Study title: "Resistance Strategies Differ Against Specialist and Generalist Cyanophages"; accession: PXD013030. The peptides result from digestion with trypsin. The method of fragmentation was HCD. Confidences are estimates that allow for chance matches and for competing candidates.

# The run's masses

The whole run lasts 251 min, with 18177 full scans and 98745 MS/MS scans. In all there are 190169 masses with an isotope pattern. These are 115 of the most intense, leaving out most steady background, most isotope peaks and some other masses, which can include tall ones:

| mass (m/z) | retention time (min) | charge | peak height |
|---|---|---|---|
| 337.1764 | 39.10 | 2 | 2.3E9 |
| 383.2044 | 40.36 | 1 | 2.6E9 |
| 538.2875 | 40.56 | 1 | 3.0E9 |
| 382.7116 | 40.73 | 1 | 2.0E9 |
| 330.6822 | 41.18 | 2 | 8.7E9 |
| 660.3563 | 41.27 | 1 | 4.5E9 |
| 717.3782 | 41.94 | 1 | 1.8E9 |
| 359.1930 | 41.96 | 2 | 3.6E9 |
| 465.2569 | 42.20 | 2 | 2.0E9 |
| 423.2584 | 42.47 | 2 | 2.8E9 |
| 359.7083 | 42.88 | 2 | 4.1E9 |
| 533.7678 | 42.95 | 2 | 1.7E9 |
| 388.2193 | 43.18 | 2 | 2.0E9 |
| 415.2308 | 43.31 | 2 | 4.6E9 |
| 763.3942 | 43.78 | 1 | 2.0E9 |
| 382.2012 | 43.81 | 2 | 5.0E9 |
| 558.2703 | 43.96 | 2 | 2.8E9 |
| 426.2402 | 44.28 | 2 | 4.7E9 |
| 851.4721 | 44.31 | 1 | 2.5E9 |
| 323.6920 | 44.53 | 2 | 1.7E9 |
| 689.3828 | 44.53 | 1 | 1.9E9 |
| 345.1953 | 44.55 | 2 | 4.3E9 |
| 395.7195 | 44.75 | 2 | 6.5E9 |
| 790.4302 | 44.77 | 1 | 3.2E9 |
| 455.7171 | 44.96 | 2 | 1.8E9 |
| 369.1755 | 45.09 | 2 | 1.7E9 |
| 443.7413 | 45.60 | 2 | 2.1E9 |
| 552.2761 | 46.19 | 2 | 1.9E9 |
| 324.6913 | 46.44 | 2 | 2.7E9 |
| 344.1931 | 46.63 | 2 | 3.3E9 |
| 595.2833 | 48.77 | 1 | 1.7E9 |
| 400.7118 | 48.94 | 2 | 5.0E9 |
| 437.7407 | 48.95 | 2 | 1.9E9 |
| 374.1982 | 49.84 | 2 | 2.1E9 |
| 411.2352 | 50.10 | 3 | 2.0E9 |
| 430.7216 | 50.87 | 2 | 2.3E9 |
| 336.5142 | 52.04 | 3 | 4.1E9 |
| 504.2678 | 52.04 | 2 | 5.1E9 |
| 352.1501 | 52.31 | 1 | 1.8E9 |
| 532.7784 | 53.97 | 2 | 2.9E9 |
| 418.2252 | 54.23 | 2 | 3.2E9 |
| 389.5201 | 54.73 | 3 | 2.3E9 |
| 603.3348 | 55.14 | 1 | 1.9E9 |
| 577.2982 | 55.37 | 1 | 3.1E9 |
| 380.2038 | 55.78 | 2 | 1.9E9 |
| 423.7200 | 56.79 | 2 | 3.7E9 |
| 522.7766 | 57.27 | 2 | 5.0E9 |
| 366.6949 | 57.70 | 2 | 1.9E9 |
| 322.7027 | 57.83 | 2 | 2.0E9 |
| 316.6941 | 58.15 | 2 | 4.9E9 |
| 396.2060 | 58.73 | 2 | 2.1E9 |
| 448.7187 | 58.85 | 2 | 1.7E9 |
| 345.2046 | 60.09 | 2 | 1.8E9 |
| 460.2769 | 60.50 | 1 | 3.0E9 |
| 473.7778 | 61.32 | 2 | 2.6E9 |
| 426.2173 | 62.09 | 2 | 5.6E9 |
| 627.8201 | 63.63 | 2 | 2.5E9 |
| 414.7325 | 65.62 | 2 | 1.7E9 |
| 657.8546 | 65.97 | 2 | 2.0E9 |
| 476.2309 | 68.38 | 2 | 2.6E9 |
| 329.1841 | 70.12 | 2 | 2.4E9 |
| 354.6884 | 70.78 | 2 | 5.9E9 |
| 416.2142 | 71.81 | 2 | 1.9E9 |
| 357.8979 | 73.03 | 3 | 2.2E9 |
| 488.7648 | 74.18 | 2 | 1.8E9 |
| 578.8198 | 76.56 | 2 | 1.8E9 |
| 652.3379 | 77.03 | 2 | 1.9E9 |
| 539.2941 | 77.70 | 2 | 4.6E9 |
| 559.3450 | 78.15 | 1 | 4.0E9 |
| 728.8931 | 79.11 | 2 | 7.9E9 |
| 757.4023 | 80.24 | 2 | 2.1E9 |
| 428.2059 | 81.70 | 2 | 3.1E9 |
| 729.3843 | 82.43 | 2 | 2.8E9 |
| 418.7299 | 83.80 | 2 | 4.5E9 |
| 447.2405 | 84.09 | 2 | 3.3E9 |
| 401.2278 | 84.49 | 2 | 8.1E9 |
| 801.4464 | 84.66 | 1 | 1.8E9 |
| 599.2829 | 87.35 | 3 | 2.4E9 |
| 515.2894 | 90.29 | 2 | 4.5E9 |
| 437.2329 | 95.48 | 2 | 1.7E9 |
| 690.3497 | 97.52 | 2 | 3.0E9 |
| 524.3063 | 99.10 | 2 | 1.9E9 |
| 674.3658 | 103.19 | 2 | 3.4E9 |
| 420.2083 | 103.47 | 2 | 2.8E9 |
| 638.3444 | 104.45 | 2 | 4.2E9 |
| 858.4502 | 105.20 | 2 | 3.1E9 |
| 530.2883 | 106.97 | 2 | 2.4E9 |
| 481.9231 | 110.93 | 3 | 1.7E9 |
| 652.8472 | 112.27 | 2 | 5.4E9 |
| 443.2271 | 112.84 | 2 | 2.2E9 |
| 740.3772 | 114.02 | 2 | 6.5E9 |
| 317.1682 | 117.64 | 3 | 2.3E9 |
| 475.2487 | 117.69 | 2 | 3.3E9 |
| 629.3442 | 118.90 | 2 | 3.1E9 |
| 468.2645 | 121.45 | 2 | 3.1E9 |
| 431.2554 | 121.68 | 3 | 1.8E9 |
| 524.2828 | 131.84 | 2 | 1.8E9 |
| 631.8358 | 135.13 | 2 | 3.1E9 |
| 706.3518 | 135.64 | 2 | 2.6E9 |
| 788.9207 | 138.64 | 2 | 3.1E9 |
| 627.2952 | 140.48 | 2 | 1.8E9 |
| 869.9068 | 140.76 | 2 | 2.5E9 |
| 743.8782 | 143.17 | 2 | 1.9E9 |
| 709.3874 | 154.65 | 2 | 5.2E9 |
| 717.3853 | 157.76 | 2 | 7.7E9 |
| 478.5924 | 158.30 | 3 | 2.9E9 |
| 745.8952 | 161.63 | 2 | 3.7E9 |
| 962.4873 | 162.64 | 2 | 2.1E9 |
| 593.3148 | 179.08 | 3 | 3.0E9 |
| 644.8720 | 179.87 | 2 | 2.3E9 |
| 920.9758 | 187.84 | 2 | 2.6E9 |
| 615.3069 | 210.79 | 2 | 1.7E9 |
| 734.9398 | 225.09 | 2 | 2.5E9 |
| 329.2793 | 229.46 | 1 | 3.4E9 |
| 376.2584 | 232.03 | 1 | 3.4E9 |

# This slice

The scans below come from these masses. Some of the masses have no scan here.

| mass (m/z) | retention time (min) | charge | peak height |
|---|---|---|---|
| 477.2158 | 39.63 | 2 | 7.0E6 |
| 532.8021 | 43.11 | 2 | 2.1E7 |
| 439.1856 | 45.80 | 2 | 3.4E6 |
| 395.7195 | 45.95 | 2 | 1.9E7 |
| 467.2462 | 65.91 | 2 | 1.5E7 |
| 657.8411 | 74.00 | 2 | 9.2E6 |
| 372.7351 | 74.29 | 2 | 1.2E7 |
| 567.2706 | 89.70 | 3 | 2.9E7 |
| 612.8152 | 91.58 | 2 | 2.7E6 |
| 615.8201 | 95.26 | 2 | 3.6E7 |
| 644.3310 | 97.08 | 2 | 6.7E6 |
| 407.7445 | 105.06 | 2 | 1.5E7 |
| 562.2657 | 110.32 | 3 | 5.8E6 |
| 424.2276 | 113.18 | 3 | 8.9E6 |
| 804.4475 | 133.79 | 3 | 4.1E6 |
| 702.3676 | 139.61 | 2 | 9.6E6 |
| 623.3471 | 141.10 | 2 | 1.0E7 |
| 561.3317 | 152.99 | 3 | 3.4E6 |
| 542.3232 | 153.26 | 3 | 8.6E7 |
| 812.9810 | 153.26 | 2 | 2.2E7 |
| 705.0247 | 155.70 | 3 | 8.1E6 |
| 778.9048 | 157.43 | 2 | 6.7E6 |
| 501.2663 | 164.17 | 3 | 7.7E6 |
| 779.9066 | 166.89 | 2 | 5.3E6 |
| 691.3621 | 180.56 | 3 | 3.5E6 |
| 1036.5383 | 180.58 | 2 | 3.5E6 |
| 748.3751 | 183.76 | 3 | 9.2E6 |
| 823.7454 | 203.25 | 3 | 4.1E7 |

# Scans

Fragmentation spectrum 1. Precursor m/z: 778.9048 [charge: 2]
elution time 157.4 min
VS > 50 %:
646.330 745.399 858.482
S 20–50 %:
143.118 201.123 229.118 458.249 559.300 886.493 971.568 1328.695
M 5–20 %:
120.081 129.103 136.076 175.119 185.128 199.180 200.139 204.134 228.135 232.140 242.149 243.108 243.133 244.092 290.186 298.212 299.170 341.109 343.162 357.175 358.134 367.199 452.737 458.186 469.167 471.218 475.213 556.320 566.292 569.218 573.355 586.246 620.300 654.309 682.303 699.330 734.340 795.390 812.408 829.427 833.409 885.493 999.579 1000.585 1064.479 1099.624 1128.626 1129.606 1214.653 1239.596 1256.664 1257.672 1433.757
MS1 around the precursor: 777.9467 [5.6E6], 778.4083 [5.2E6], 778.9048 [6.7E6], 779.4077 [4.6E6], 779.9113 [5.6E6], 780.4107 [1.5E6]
Best hit: VENDQLIVSTPWR
Assignment confidence: secure
Ion assignments: 175.119 y1 | 201.123 a2 | 229.118 b2 | 242.149 int QL | 244.092 int EN | 343.162 b3 | 357.175 int DQL | 358.134 int NDQ | 458.186 b4 | 458.249 y3 | 471.218 int NDQL | 559.300 y4 | 569.218 b5-NH3 | 586.246 b5 | 646.330 y5 | 682.303 b6-NH3 | 699.330 b6 | 745.399 y6 | 795.390 b7-NH3 | 812.408 b7 | 858.482 y7 | 971.568 y8 | 1099.624 y9 | 1214.653 y10 | 1328.695 y11

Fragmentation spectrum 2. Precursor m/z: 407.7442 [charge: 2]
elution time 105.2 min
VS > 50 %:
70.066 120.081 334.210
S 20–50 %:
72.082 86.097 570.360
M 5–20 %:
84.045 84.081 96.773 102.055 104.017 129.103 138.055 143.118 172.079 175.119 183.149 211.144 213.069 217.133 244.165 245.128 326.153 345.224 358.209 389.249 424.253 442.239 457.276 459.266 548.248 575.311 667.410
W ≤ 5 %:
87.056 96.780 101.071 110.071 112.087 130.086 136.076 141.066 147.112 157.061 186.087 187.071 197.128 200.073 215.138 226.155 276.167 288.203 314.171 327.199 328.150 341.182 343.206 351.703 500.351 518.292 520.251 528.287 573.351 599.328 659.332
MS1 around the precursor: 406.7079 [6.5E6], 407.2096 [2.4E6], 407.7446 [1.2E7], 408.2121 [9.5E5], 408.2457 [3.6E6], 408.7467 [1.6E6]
Best hit: FPLVNPK
Assignment confidence: secure
Ion assignments: 70.066 imm(P) | 72.082 imm(V) | 84.081 imm(K-NH3) | 86.097 imm(L/I) | 87.056 imm(N) | 120.081 imm(F) | 129.103 y1-H2O | 130.086 y1-NH3 | 147.112 y1 | 183.149 int PL-CO | 211.144 int PL | 217.133 a2 | 226.155 y2-H2O | 244.165 y2 | 245.128 b2 | 334.210 y6^2 | 341.182 y3-NH3 | 358.209 b3 | 424.253 int PLVN | 457.276 b4 | 570.360 y5 | 667.410 y6

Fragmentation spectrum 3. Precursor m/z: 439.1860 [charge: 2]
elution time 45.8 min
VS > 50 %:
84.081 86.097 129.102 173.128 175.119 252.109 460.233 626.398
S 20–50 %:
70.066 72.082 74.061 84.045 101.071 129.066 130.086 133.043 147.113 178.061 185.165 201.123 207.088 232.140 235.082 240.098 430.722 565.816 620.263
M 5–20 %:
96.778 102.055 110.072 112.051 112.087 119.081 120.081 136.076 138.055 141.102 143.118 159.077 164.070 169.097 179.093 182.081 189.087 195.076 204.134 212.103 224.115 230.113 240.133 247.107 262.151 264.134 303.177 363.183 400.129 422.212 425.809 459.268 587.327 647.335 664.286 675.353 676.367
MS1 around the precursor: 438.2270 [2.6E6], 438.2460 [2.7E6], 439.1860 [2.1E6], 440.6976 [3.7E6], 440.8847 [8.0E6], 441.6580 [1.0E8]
Best hit: EQC(cam)PMGR
Assignment confidence: secure
Ion assignments: 70.066 imm(P) | 84.045 imm(E-H2O) | 101.071 imm(Q) | 102.055 a1 | 112.087 imm(R-NH3) | 133.043 imm(C(cam)) | 175.119 y1 | 230.113 a2 | 232.140 y2 | 240.098 b2-H2O | 363.183 y3 | 400.129 b3-H2O | 460.233 y4 | 620.263 y5

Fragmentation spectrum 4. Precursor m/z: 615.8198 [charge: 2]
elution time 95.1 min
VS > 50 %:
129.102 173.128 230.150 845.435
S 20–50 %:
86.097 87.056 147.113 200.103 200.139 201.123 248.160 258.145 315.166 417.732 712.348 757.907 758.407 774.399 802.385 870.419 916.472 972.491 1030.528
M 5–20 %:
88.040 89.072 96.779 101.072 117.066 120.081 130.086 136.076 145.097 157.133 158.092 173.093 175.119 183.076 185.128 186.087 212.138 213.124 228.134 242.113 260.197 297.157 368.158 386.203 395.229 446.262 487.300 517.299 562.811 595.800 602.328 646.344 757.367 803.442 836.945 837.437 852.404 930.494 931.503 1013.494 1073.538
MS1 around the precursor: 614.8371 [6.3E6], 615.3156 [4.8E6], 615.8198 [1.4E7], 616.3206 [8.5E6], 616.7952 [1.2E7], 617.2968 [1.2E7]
Best hit: SLNAAQEAGELK
Assignment confidence: secure
Ion assignments: 86.097 imm(L/I) | 87.056 imm(N) | 101.072 imm(Q) | 129.102 y1-H2O | 130.086 y1-NH3 | 147.113 y1 | 173.128 a2 | 201.123 b2 | 260.197 y2 | 297.157 b3-H2O | 315.166 b3 | 386.203 b4 | 446.262 y4 | 517.299 y5 | 646.344 y6 | 757.367 y7-NH3 | 774.399 y7 | 845.435 y8 | 916.472 y9 | 1013.494 y10-NH3

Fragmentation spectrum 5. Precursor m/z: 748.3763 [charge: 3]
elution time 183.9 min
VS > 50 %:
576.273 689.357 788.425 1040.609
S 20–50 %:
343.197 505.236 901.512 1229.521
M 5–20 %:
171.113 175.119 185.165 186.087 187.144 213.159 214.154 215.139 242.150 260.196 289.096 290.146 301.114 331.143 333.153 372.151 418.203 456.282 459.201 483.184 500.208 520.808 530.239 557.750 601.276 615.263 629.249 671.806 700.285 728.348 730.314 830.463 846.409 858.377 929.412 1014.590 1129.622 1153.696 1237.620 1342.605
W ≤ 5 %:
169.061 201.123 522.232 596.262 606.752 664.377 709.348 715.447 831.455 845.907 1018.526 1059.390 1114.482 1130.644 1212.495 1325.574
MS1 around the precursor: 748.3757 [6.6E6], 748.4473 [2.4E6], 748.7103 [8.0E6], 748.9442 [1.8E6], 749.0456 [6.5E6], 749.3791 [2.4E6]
Best hit: AVC(cam)QAAEQANADLLVIASQDR
Assignment confidence: secure
Ion assignments: 171.113 b2 | 175.119 y1 | 185.165 int LV-CO | 186.087 int AN | 213.159 int LV | 289.096 int C(cam)Q | 290.146 y2 | 301.114 int NAD | 331.143 b3 | 372.151 int ANAD | 418.203 y3 | 459.201 b4 | 505.236 y4 | 530.239 b5 | 576.273 y5 | 601.276 b6 | 689.357 y6 | 730.314 b7 | 788.425 y7 | 858.377 b8 | 901.512 y8 | 929.412 b9 | 1014.590 y9 | 1129.622 y10 | 1212.495 b12-NH3 | 1229.521 b12 | 1325.574 b13-NH3 | 1342.605 b13

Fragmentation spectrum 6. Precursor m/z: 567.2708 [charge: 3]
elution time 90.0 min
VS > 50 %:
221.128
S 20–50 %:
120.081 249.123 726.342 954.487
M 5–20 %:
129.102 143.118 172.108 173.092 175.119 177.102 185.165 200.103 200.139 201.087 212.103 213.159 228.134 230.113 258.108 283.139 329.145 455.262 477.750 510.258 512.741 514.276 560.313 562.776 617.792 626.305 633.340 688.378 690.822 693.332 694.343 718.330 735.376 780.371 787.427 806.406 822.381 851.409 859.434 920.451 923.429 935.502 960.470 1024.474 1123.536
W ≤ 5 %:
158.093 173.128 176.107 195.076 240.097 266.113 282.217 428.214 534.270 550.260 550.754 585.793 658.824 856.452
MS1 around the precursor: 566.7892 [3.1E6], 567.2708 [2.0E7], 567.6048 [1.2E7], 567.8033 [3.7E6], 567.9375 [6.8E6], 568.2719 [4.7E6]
Best hit: TFAEQVTTEEM(ox)NKR
Assignment confidence: secure
Ion assignments: 120.081 imm(F) | 158.093 y1-NH3 | 173.092 int AE-CO | 175.119 y1 | 200.139 int QV-CO | 201.087 int AE | 221.128 a2 | 228.134 int QV | 230.113 int EQ-CO | 240.097 int EQ-H2O | 249.123 b2 | 258.108 int EQ | 329.145 int AEQ | 428.214 int AEQV | 512.741 y8^2 | 617.792 y10-NH3^2 | 626.305 y10^2 | 658.824 y11-CH4SO^2 | 690.822 y11^2 | 693.332 y5 | 694.343 y12-CH4SO^2 | 726.342 y12^2 | 822.381 y6 | 923.429 y7 | 960.470 y8-CH4SO | 1024.474 y8 | 1123.536 y9

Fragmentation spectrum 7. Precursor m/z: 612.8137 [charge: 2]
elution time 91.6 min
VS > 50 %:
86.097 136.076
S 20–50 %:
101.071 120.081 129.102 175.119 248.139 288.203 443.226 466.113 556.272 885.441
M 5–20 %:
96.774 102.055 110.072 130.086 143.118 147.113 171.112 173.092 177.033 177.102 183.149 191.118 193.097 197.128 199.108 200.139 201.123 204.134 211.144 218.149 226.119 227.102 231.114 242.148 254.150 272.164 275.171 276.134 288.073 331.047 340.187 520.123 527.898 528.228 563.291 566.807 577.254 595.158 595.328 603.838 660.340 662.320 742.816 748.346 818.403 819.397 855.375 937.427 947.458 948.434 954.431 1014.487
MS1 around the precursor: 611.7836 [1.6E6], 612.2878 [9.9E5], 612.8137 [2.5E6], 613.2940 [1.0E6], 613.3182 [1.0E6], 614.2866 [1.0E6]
Best hit: LPEPQQEDLR
Assignment confidence: secure
Ion assignments: 86.097 imm(L/I) | 101.071 imm(Q) | 102.055 imm(E) | 175.119 y1 | 183.149 a2 | 211.144 b2 | 288.203 y2 | 340.187 b3 | 443.226 y7^2 | 556.272 y9^2 | 885.441 y7 | 937.427 b8 | 1014.487 y8

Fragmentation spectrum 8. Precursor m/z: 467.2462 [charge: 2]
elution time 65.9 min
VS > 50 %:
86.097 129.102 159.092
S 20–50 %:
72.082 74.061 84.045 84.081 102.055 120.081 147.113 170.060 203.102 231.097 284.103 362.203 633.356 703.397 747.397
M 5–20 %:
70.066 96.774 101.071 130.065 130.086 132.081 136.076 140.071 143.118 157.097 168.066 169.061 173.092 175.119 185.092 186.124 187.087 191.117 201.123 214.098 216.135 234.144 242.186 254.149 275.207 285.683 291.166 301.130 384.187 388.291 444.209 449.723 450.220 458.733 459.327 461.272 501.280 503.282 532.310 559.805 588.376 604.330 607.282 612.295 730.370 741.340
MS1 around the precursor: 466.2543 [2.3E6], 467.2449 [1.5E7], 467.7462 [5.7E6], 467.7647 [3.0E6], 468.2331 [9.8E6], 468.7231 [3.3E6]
Best hit: WNTAVAGSK
Assignment confidence: probable
Ion assignments: 72.082 imm(V) | 74.061 imm(T) | 84.081 imm(K-NH3) | 129.102 y1-H2O | 130.086 y1-NH3 | 147.113 y1 | 159.092 imm(W) | 173.092 y4-NH3^2 | 216.135 y2-H2O | 234.144 y2 | 284.103 b2-NH3 | 291.166 y3 | 301.130 b2 | 362.203 y4 | 458.733 parent-NH3^2 | 461.272 y5 | 532.310 y6 | 633.356 y7 | 730.370 y8-NH3 | 747.397 y8

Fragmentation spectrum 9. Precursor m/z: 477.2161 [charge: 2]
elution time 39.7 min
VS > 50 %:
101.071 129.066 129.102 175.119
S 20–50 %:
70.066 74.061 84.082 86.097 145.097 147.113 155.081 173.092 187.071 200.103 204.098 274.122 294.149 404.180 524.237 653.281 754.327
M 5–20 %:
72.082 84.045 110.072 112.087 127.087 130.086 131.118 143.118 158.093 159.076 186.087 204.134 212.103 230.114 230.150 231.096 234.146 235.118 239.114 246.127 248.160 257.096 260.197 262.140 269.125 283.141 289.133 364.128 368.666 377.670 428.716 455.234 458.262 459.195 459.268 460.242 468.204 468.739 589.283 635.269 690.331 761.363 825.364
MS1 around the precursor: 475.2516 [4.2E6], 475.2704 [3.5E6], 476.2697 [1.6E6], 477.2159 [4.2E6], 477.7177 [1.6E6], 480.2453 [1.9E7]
Best hit: GAATETEM(ox)K
Assignment confidence: secure
Ion assignments: 74.061 imm(T) | 84.045 imm(E-H2O) | 84.082 imm(K-NH3) | 101.071 a2 | 129.066 b2 | 129.102 y1-H2O | 130.086 y1-NH3 | 147.113 y1 | 200.103 b3 | 230.150 y2-CH4SO | 283.141 b4-H2O | 294.149 y2 | 368.666 y6-H2O^2 | 377.670 y6^2 | 404.180 y7-H2O^2 | 460.242 y4-CH4SO | 468.204 parent-H2O^2 | 524.237 y4 | 589.283 y5-CH4SO | 635.269 y5-H2O | 653.281 y5 | 690.331 y6-CH4SO | 754.327 y6 | 761.363 y7-CH4SO | 825.364 y7

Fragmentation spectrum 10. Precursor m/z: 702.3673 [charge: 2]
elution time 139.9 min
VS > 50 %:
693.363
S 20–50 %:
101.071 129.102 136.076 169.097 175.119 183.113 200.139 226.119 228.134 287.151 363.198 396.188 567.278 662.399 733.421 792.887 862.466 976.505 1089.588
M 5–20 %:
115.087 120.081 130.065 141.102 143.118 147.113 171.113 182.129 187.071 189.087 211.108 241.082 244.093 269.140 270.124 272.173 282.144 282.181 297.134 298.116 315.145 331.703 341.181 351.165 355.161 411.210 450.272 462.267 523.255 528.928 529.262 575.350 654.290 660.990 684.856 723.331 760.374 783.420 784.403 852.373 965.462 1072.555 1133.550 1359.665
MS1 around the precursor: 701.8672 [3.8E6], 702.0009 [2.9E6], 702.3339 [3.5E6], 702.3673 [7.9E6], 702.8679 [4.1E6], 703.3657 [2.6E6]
Best hit: QWLNEGTIVSTR
Assignment confidence: secure
Ion assignments: 101.071 a1 | 175.119 y1 | 287.151 a2 | 297.134 b2-H2O | 298.116 b2-NH3 | 315.145 b2 | 363.198 y3 | 462.267 y4 | 575.350 y5 | 654.290 b5-NH3 | 693.363 parent-H2O^2 | 733.421 y7 | 862.466 y8 | 976.505 y9 | 1072.555 y10-NH3 | 1089.588 y10

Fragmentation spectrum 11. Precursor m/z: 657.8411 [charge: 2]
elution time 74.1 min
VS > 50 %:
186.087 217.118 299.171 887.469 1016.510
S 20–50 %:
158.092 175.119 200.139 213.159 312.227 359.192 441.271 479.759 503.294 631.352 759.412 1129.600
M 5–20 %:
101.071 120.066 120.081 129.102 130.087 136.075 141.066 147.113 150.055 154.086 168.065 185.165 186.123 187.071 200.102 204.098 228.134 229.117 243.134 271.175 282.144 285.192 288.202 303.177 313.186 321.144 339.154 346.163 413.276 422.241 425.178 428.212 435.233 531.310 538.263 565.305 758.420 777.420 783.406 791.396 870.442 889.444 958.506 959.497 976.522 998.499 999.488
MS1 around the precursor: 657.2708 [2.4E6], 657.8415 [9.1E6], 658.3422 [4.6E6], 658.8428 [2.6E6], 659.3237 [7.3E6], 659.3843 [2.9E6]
Best hit: NALEQQQSQLR
Assignment confidence: secure
Ion assignments: 101.071 imm(Q) | 158.092 a2 | 175.119 y1 | 186.087 b2 | 243.134 int LE | 271.175 a3 | 282.144 b3-NH3 | 288.202 y2 | 299.171 b3 | 428.212 b4 | 435.233 y7-H2O^2 | 503.294 y4 | 538.263 b5-H2O | 565.305 y9^2 | 631.352 y5 | 759.412 y6 | 870.442 y7-NH3 | 887.469 y7 | 998.499 y8-H2O | 999.488 y8-NH3 | 1016.510 y8 | 1129.600 y9

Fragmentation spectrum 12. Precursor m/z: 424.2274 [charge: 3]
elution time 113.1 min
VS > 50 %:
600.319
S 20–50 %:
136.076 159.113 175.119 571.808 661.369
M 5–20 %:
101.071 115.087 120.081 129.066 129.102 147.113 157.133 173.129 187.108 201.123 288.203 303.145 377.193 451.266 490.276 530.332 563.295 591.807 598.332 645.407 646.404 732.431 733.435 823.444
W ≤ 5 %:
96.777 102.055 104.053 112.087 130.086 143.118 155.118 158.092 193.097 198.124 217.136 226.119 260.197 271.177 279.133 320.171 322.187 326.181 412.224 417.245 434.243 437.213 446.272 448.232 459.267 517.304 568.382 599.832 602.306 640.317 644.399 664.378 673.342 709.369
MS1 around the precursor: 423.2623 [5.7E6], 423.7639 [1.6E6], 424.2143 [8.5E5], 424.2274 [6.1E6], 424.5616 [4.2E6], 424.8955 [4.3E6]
Best hit: AGYRPQFYIR
Assignment confidence: secure
Ion assignments: 101.071 a2 | 112.087 imm(R-NH3) | 120.081 imm(F) | 129.066 b2 | 136.076 imm(Y) | 158.092 y1-NH3 | 175.119 y1 | 198.124 int PQ-CO | 226.119 int PQ | 271.177 y2-NH3 | 288.203 y2 | 320.171 int YR | 377.193 int GYR | 412.224 y6^2 | 434.243 y3-NH3 | 448.232 b4 | 451.266 y3 | 490.276 y7^2 | 563.295 y8-NH3^2 | 571.808 y8^2 | 591.807 y9-NH3^2 | 598.332 y4 | 600.319 y9^2 | 673.342 b6 | 709.369 y5-NH3 | 823.444 y6

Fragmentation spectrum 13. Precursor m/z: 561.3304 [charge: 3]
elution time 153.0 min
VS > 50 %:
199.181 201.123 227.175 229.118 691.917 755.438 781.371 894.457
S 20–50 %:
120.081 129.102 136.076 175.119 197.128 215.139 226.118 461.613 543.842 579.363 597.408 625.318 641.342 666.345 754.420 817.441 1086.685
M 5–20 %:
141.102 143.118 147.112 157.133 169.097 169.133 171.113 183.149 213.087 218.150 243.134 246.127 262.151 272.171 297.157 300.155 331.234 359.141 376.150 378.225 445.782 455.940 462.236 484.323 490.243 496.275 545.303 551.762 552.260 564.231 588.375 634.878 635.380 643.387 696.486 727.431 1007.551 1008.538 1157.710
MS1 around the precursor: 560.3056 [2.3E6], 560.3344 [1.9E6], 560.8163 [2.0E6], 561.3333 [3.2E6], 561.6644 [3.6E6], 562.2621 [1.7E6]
Best hit: DIAPQAPVH(cam)VLVIPR
Assignment confidence: probable
Ion assignments: 175.119 y1 | 201.123 a2 | 229.118 b2 | 272.171 y2 | 297.157 int APQ | 300.155 b3 | 445.782 y7^2 | 461.613 y12^3 | 484.323 y4 | 543.842 y9^2 | 579.363 y10^2 | 597.408 y5 | 634.878 y11-NH3^2 | 635.380 y11-NH3^2 13C | 643.387 y11^2 | 691.917 y12^2 | 696.486 y6 | 727.431 y13^2 | 1086.685 y9 | 1157.710 y10

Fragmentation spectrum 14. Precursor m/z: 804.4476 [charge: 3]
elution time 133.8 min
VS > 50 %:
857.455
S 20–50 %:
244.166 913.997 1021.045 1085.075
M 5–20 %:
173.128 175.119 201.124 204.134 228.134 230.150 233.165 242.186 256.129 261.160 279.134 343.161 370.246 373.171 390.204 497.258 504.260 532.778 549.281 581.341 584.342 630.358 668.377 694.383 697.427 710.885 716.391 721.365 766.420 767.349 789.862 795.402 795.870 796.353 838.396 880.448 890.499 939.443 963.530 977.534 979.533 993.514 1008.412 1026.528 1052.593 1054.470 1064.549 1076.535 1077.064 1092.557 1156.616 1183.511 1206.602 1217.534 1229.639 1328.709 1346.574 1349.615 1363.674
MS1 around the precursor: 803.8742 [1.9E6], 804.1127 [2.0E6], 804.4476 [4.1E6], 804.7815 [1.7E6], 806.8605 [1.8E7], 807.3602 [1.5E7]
Best hit: LKQDVIPGQPTQLSFTATRPGR with an M+1 precursor
Assignment confidence: probable
Ion assignments: 175.119 y1 | 242.186 b2 | 343.161 int QDV | 370.246 b3 | 584.342 b5 | 697.427 b6 | 716.391 y13^2 | 766.420 y21^3 | 857.455 y16^2 | 913.997 y17^2 | 1021.045 y19^2 | 1085.075 y20^2

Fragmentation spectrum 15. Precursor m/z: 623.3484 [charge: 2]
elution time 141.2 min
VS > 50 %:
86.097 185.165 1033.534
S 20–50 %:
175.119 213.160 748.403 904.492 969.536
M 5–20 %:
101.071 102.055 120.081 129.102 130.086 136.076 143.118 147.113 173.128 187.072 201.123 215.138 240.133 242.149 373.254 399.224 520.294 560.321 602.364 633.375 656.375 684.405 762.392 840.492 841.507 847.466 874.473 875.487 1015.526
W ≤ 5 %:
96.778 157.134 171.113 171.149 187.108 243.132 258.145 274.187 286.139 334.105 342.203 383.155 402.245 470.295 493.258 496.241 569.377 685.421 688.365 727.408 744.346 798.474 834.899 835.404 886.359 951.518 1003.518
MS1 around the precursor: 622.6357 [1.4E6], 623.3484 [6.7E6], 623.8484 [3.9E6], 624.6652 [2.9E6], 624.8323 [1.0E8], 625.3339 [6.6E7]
Best hit: VIEGVDLM(ox)VVR
Assignment confidence: secure
Ion assignments: 86.097 imm(L/I) | 102.055 imm(E) | 175.119 y1 | 185.165 a2 | 187.072 int EG | 213.160 b2 | 215.138 int IE-CO | 243.132 int IE | 274.187 y2 | 286.139 int EGV | 342.203 b3 | 373.254 y3 | 399.224 b4 | 520.294 y4 | 569.377 y5-CH4SO | 633.375 y5 | 684.405 y6-CH4SO | 748.403 y6 | 840.492 y8-CH4SO | 847.466 y7 | 904.492 y8 | 969.536 y9-CH4SO | 1015.526 y9-H2O | 1033.534 y9

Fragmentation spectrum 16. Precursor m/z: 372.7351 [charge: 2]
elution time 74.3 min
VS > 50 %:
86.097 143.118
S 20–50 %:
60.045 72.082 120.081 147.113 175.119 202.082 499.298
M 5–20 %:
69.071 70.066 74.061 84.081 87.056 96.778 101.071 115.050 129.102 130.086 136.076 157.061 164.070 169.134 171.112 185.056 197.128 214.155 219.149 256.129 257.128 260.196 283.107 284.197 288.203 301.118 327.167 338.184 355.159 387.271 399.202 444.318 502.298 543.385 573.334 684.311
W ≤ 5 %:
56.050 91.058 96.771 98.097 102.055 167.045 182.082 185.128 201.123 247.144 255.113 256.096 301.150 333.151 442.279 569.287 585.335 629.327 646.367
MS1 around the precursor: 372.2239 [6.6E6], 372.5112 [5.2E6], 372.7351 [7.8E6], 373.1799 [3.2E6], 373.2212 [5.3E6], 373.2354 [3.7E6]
Best hit: SNVALLK
Assignment confidence: probable
Ion assignments: 60.045 a1 | 72.082 imm(V) | 84.081 imm(K-NH3) | 86.097 imm(L/I) | 87.056 imm(N) | 129.102 y1-H2O | 130.086 y1-NH3 | 147.113 y1 | 185.056 b2-NH3 | 202.082 b2 | 260.196 y2 | 284.197 int VAL | 301.150 b3 | 355.159 b4-NH3 | 444.318 y4 | 543.385 y5

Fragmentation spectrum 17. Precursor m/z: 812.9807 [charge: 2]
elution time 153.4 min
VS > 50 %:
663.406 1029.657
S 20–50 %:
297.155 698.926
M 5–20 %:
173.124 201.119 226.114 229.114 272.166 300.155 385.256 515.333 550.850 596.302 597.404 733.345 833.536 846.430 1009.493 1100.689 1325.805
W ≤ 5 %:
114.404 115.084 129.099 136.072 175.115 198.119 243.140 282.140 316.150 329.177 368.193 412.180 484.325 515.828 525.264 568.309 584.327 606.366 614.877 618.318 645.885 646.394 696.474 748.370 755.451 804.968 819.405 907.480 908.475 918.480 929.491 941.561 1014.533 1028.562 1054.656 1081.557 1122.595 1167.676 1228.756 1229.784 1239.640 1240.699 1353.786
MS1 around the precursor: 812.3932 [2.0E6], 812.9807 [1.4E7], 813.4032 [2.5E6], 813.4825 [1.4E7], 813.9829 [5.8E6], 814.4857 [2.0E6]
Compared with scan 13, this peptide measures about 57.02 Da lighter. Shared peaks include scan 13's b3, y2, y4, y5 and y6. Moved by the same mass, divided by the ion's charge: that scan's y9 to 1029.657, y9^2 to 515.333, y10 to 1100.689, y10^2 to 550.850, y11^2 to 614.877.
Best hit: DIAPQAPVHVLVIPR
Assignment confidence: secure
Ion assignments: 272.166 y2 | 282.140 b3-H2O | 297.155 int APQ | 300.155 b3 | 368.193 int APQA | 385.256 y3 | 484.325 y4 | 515.333 y9^2 | 525.264 b5 | 550.850 y10^2 | 568.309 a6 | 596.302 b6 | 597.404 y5 | 606.366 y11-NH3^2 | 614.877 y11^2 | 663.406 y12^2 | 696.474 y6 | 698.926 y13^2 | 833.536 y7 | 929.491 b9 | 1028.562 b10 | 1029.657 y9 | 1100.689 y10 | 1228.756 y11 | 1240.699 b12 | 1325.805 y12 | 1353.786 b13

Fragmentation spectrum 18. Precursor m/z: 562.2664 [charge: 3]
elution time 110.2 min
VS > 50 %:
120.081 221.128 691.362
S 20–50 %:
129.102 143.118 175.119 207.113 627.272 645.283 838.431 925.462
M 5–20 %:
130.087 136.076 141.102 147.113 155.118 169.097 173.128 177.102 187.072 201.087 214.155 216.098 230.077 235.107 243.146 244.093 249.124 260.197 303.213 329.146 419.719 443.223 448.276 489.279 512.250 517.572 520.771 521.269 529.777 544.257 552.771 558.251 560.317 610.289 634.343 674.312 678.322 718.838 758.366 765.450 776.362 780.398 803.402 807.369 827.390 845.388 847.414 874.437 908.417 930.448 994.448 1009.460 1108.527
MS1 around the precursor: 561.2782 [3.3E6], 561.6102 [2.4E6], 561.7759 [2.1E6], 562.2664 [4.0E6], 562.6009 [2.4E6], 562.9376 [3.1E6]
Relative to scan 6, this peptide measures about 15.01 Da lighter. The peaks in common include that scan's b2 and y1. Moved by the same mass: scan 6's y5 to 678.322, y6 to 807.369, y7 to 908.417, y8 to 1009.460, y9 to 1108.527.
Best hit: TFAEQVTTEEMN(deam)KR
Assignment confidence: probable
Ion assignments: 120.081 imm(F) | 175.119 y1 | 221.128 a2 | 249.124 b2 | 303.213 y2 | 329.146 int AEQ | 610.289 y10-NH3^2 | 674.312 y11-H2O^2 | 678.322 y5 | 718.838 y12^2 | 807.369 y6 | 908.417 y7 | 1009.460 y8 | 1108.527 y9

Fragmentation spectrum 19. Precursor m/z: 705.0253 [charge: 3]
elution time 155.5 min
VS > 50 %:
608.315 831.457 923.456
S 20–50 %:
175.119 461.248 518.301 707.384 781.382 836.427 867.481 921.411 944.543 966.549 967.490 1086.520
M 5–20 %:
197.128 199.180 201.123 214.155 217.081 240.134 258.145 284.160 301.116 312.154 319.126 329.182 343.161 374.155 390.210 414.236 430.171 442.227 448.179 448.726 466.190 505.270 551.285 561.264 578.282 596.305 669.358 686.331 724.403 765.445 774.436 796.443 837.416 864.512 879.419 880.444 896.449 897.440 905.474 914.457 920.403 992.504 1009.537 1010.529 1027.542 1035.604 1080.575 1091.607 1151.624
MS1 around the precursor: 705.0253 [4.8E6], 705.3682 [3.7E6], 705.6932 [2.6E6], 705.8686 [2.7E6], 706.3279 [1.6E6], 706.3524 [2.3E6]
Best hit: QLQKEDATIYSEVFATNR
Assignment confidence: secure
Ion assignments: 175.119 y1 | 214.155 a2 | 390.210 y3 | 448.726 b8-H2O^2 | 461.248 y4 | 505.270 b9-H2O^2 | 608.315 y5 | 707.384 y6 | 836.427 y7 | 896.449 b8-H2O | 914.457 b8 | 923.456 y8 | 1009.537 b9-H2O | 1027.542 b9 | 1086.520 y9

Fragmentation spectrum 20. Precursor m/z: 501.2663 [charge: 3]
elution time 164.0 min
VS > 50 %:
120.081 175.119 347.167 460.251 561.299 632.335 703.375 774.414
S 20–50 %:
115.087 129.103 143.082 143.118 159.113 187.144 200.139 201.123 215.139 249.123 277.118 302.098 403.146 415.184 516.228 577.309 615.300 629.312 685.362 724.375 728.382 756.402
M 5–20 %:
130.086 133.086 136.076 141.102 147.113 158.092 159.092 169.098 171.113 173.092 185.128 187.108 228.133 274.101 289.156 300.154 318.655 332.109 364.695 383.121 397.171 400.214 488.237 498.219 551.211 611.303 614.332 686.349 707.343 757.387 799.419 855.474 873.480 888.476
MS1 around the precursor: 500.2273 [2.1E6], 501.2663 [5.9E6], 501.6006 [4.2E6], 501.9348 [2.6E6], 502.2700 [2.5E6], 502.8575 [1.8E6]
Best hit: ITDDALVAAATLGDR
Assignment confidence: secure
Ion assignments: 115.087 int AA-CO | 143.082 int AA | 143.118 int VA-CO | 158.092 y1-NH3 | 171.113 int VA | 173.092 int AT | 175.119 y1 | 185.128 int AL | 187.144 a2 | 215.139 b2 | 300.154 int DAL | 302.098 int DDA | 332.109 int TDD | 347.167 y3 | 403.146 int TDDA | 415.184 int DDAL | 460.251 y4 | 488.237 a5 | 498.219 b5-H2O | 516.228 b5 | 561.299 y5 | 611.303 b6-H2O | 614.332 y6-H2O | 629.312 b6 | 632.335 y6 | 685.362 y7-H2O | 686.349 y7-NH3 | 703.375 y7 | 728.382 b7 | 756.402 y8-H2O | 757.387 y8-NH3 | 774.414 y8 | 799.419 b8 | 855.474 y9-H2O | 873.480 y9

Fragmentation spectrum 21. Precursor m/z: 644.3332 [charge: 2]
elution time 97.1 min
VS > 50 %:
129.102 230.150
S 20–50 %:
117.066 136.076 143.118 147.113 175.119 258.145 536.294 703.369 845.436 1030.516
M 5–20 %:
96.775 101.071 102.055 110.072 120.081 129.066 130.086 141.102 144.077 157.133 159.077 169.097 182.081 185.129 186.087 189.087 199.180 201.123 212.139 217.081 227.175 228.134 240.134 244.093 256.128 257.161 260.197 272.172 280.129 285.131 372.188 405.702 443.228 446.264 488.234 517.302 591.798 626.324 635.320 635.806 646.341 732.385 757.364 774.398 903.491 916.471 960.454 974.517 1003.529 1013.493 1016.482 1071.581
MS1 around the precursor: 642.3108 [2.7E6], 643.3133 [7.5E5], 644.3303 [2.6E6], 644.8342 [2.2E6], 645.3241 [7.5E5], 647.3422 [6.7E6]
Against scan 4, this peptide measures about 57.03 Da heavier. Shared peaks include scan 4's y1, y2, y4, y5, y6, y7, y8 and y9. Moved by the same mass: scan 4's b2 to 258.145, b3 to 372.188, b4 to 443.228.
Best hit: (cam)-SLNAAQEAGELK
Assignment confidence: uncertain
Ion assignments: 101.071 imm(Q) | 102.055 imm(E) | 117.066 a1 | 129.102 y1-H2O | 130.086 y1-NH3 | 147.113 y1 | 230.150 a2 | 240.134 b2-H2O | 258.145 b2 | 260.197 y2 | 372.188 b3 | 443.228 b4 | 446.264 y4 | 517.302 y5 | 635.320 parent-H2O^2 | 646.341 y6 | 774.398 y7 | 845.436 y8 | 916.471 y9 | 1013.493 y10-NH3 | 1030.516 y10

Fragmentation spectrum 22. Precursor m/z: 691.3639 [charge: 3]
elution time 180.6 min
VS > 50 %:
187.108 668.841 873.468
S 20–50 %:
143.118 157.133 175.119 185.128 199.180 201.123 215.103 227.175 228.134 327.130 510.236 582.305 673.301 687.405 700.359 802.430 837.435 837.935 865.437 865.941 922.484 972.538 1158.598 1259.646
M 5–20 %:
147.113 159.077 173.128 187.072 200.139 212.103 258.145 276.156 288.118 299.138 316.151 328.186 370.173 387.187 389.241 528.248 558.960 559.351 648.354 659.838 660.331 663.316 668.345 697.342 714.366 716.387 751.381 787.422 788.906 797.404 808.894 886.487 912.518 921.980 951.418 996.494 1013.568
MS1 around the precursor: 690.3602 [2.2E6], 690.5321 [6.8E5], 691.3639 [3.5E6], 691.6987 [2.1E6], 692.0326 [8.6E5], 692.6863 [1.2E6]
Best hit: DVLATDVVTGEVADQGLIEK
Assignment confidence: secure
Ion assignments: 147.113 y1 | 187.108 a2 | 215.103 b2 | 258.145 y2-H2O | 276.156 y2 | 288.118 int ATD | 316.151 int TDV | 328.186 b3 | 387.187 int ATDV | 389.241 y3 | 559.351 y5 | 582.305 y17^3 | 687.405 y6 | 714.366 b7 | 802.430 y7 | 837.435 y16^2 | 837.935 y16^2 13C | 873.468 y8 | 972.538 y9 | 1158.598 y11 | 1259.646 y12

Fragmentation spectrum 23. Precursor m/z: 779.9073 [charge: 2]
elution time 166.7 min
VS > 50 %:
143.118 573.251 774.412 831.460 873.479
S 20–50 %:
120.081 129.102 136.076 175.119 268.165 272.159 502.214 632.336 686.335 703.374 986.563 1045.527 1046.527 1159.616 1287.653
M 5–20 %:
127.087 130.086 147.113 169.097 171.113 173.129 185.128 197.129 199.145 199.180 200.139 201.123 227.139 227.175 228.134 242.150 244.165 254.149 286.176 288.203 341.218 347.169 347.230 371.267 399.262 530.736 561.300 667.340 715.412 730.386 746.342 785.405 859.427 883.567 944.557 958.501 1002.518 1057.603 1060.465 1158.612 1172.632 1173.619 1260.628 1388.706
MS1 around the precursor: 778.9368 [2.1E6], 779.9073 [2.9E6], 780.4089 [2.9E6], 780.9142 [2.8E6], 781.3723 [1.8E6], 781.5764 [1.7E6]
Compared with scan 20, this peptide measures about 57.02 Da heavier. The peaks in common include that scan's y1, y3, y5, y6, y7, y8 and y9. Moved by the same mass: scan 20's b2 to 272.159, b5 to 573.251, b6 to 686.335, b7 to 785.405.
Best hit: (cam)-ITDDALVAAATLGDR
Assignment confidence: probable
Ion assignments: 143.118 a1 | 171.113 b1 | 175.119 y1 | 185.128 int AL | 242.150 int VAA | 244.165 a2 | 254.149 b2-H2O | 268.165 int ATL-H2O | 272.159 b2 | 286.176 int ATL | 347.169 y3 | 502.214 b4 | 561.300 y5 | 573.251 b5 | 632.336 y6 | 686.335 b6 | 703.374 y7 | 774.412 y8 | 785.405 b7 | 873.479 y9 | 986.563 y10 | 1057.603 y11 | 1172.632 y12 | 1287.653 y13 | 1388.706 y14

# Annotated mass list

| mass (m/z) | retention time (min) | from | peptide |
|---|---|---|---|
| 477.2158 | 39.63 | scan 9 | GAATETEM(ox)K |
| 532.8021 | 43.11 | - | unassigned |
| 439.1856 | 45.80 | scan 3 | EQC(cam)PMGR |
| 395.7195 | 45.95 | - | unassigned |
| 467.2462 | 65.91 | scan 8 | WNTAVAGSK |
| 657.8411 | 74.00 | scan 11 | NALEQQQSQLR |
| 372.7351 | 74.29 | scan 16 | SNVALLK |
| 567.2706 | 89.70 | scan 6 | TFAEQVTTEEM(ox)NKR |
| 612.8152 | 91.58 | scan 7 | LPEPQQEDLR |
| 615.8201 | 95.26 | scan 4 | SLNAAQEAGELK |
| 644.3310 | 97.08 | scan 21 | (cam)-SLNAAQEAGELK (uncertain) |
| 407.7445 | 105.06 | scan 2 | FPLVNPK |
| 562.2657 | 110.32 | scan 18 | TFAEQVTTEEMN(deam)KR |
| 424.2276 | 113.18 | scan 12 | AGYRPQFYIR |
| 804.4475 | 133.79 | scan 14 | LKQDVIPGQPTQLSFTATRPGR with an M+1 precursor |
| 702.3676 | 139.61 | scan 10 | QWLNEGTIVSTR |
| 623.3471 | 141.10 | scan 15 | VIEGVDLM(ox)VVR |
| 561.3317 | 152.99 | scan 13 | DIAPQAPVH(cam)VLVIPR |
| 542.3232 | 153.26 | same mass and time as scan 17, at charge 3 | DIAPQAPVHVLVIPR |
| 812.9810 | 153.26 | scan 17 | DIAPQAPVHVLVIPR |
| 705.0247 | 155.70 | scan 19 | QLQKEDATIYSEVFATNR |
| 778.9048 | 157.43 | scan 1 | VENDQLIVSTPWR |
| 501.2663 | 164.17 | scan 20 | ITDDALVAAATLGDR |
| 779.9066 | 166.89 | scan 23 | (cam)-ITDDALVAAATLGDR |
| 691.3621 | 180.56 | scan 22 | DVLATDVVTGEVADQGLIEK |
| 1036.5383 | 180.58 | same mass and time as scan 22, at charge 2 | DVLATDVVTGEVADQGLIEK |
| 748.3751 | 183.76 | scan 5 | AVC(cam)QAAEQANADLLVIASQDR |
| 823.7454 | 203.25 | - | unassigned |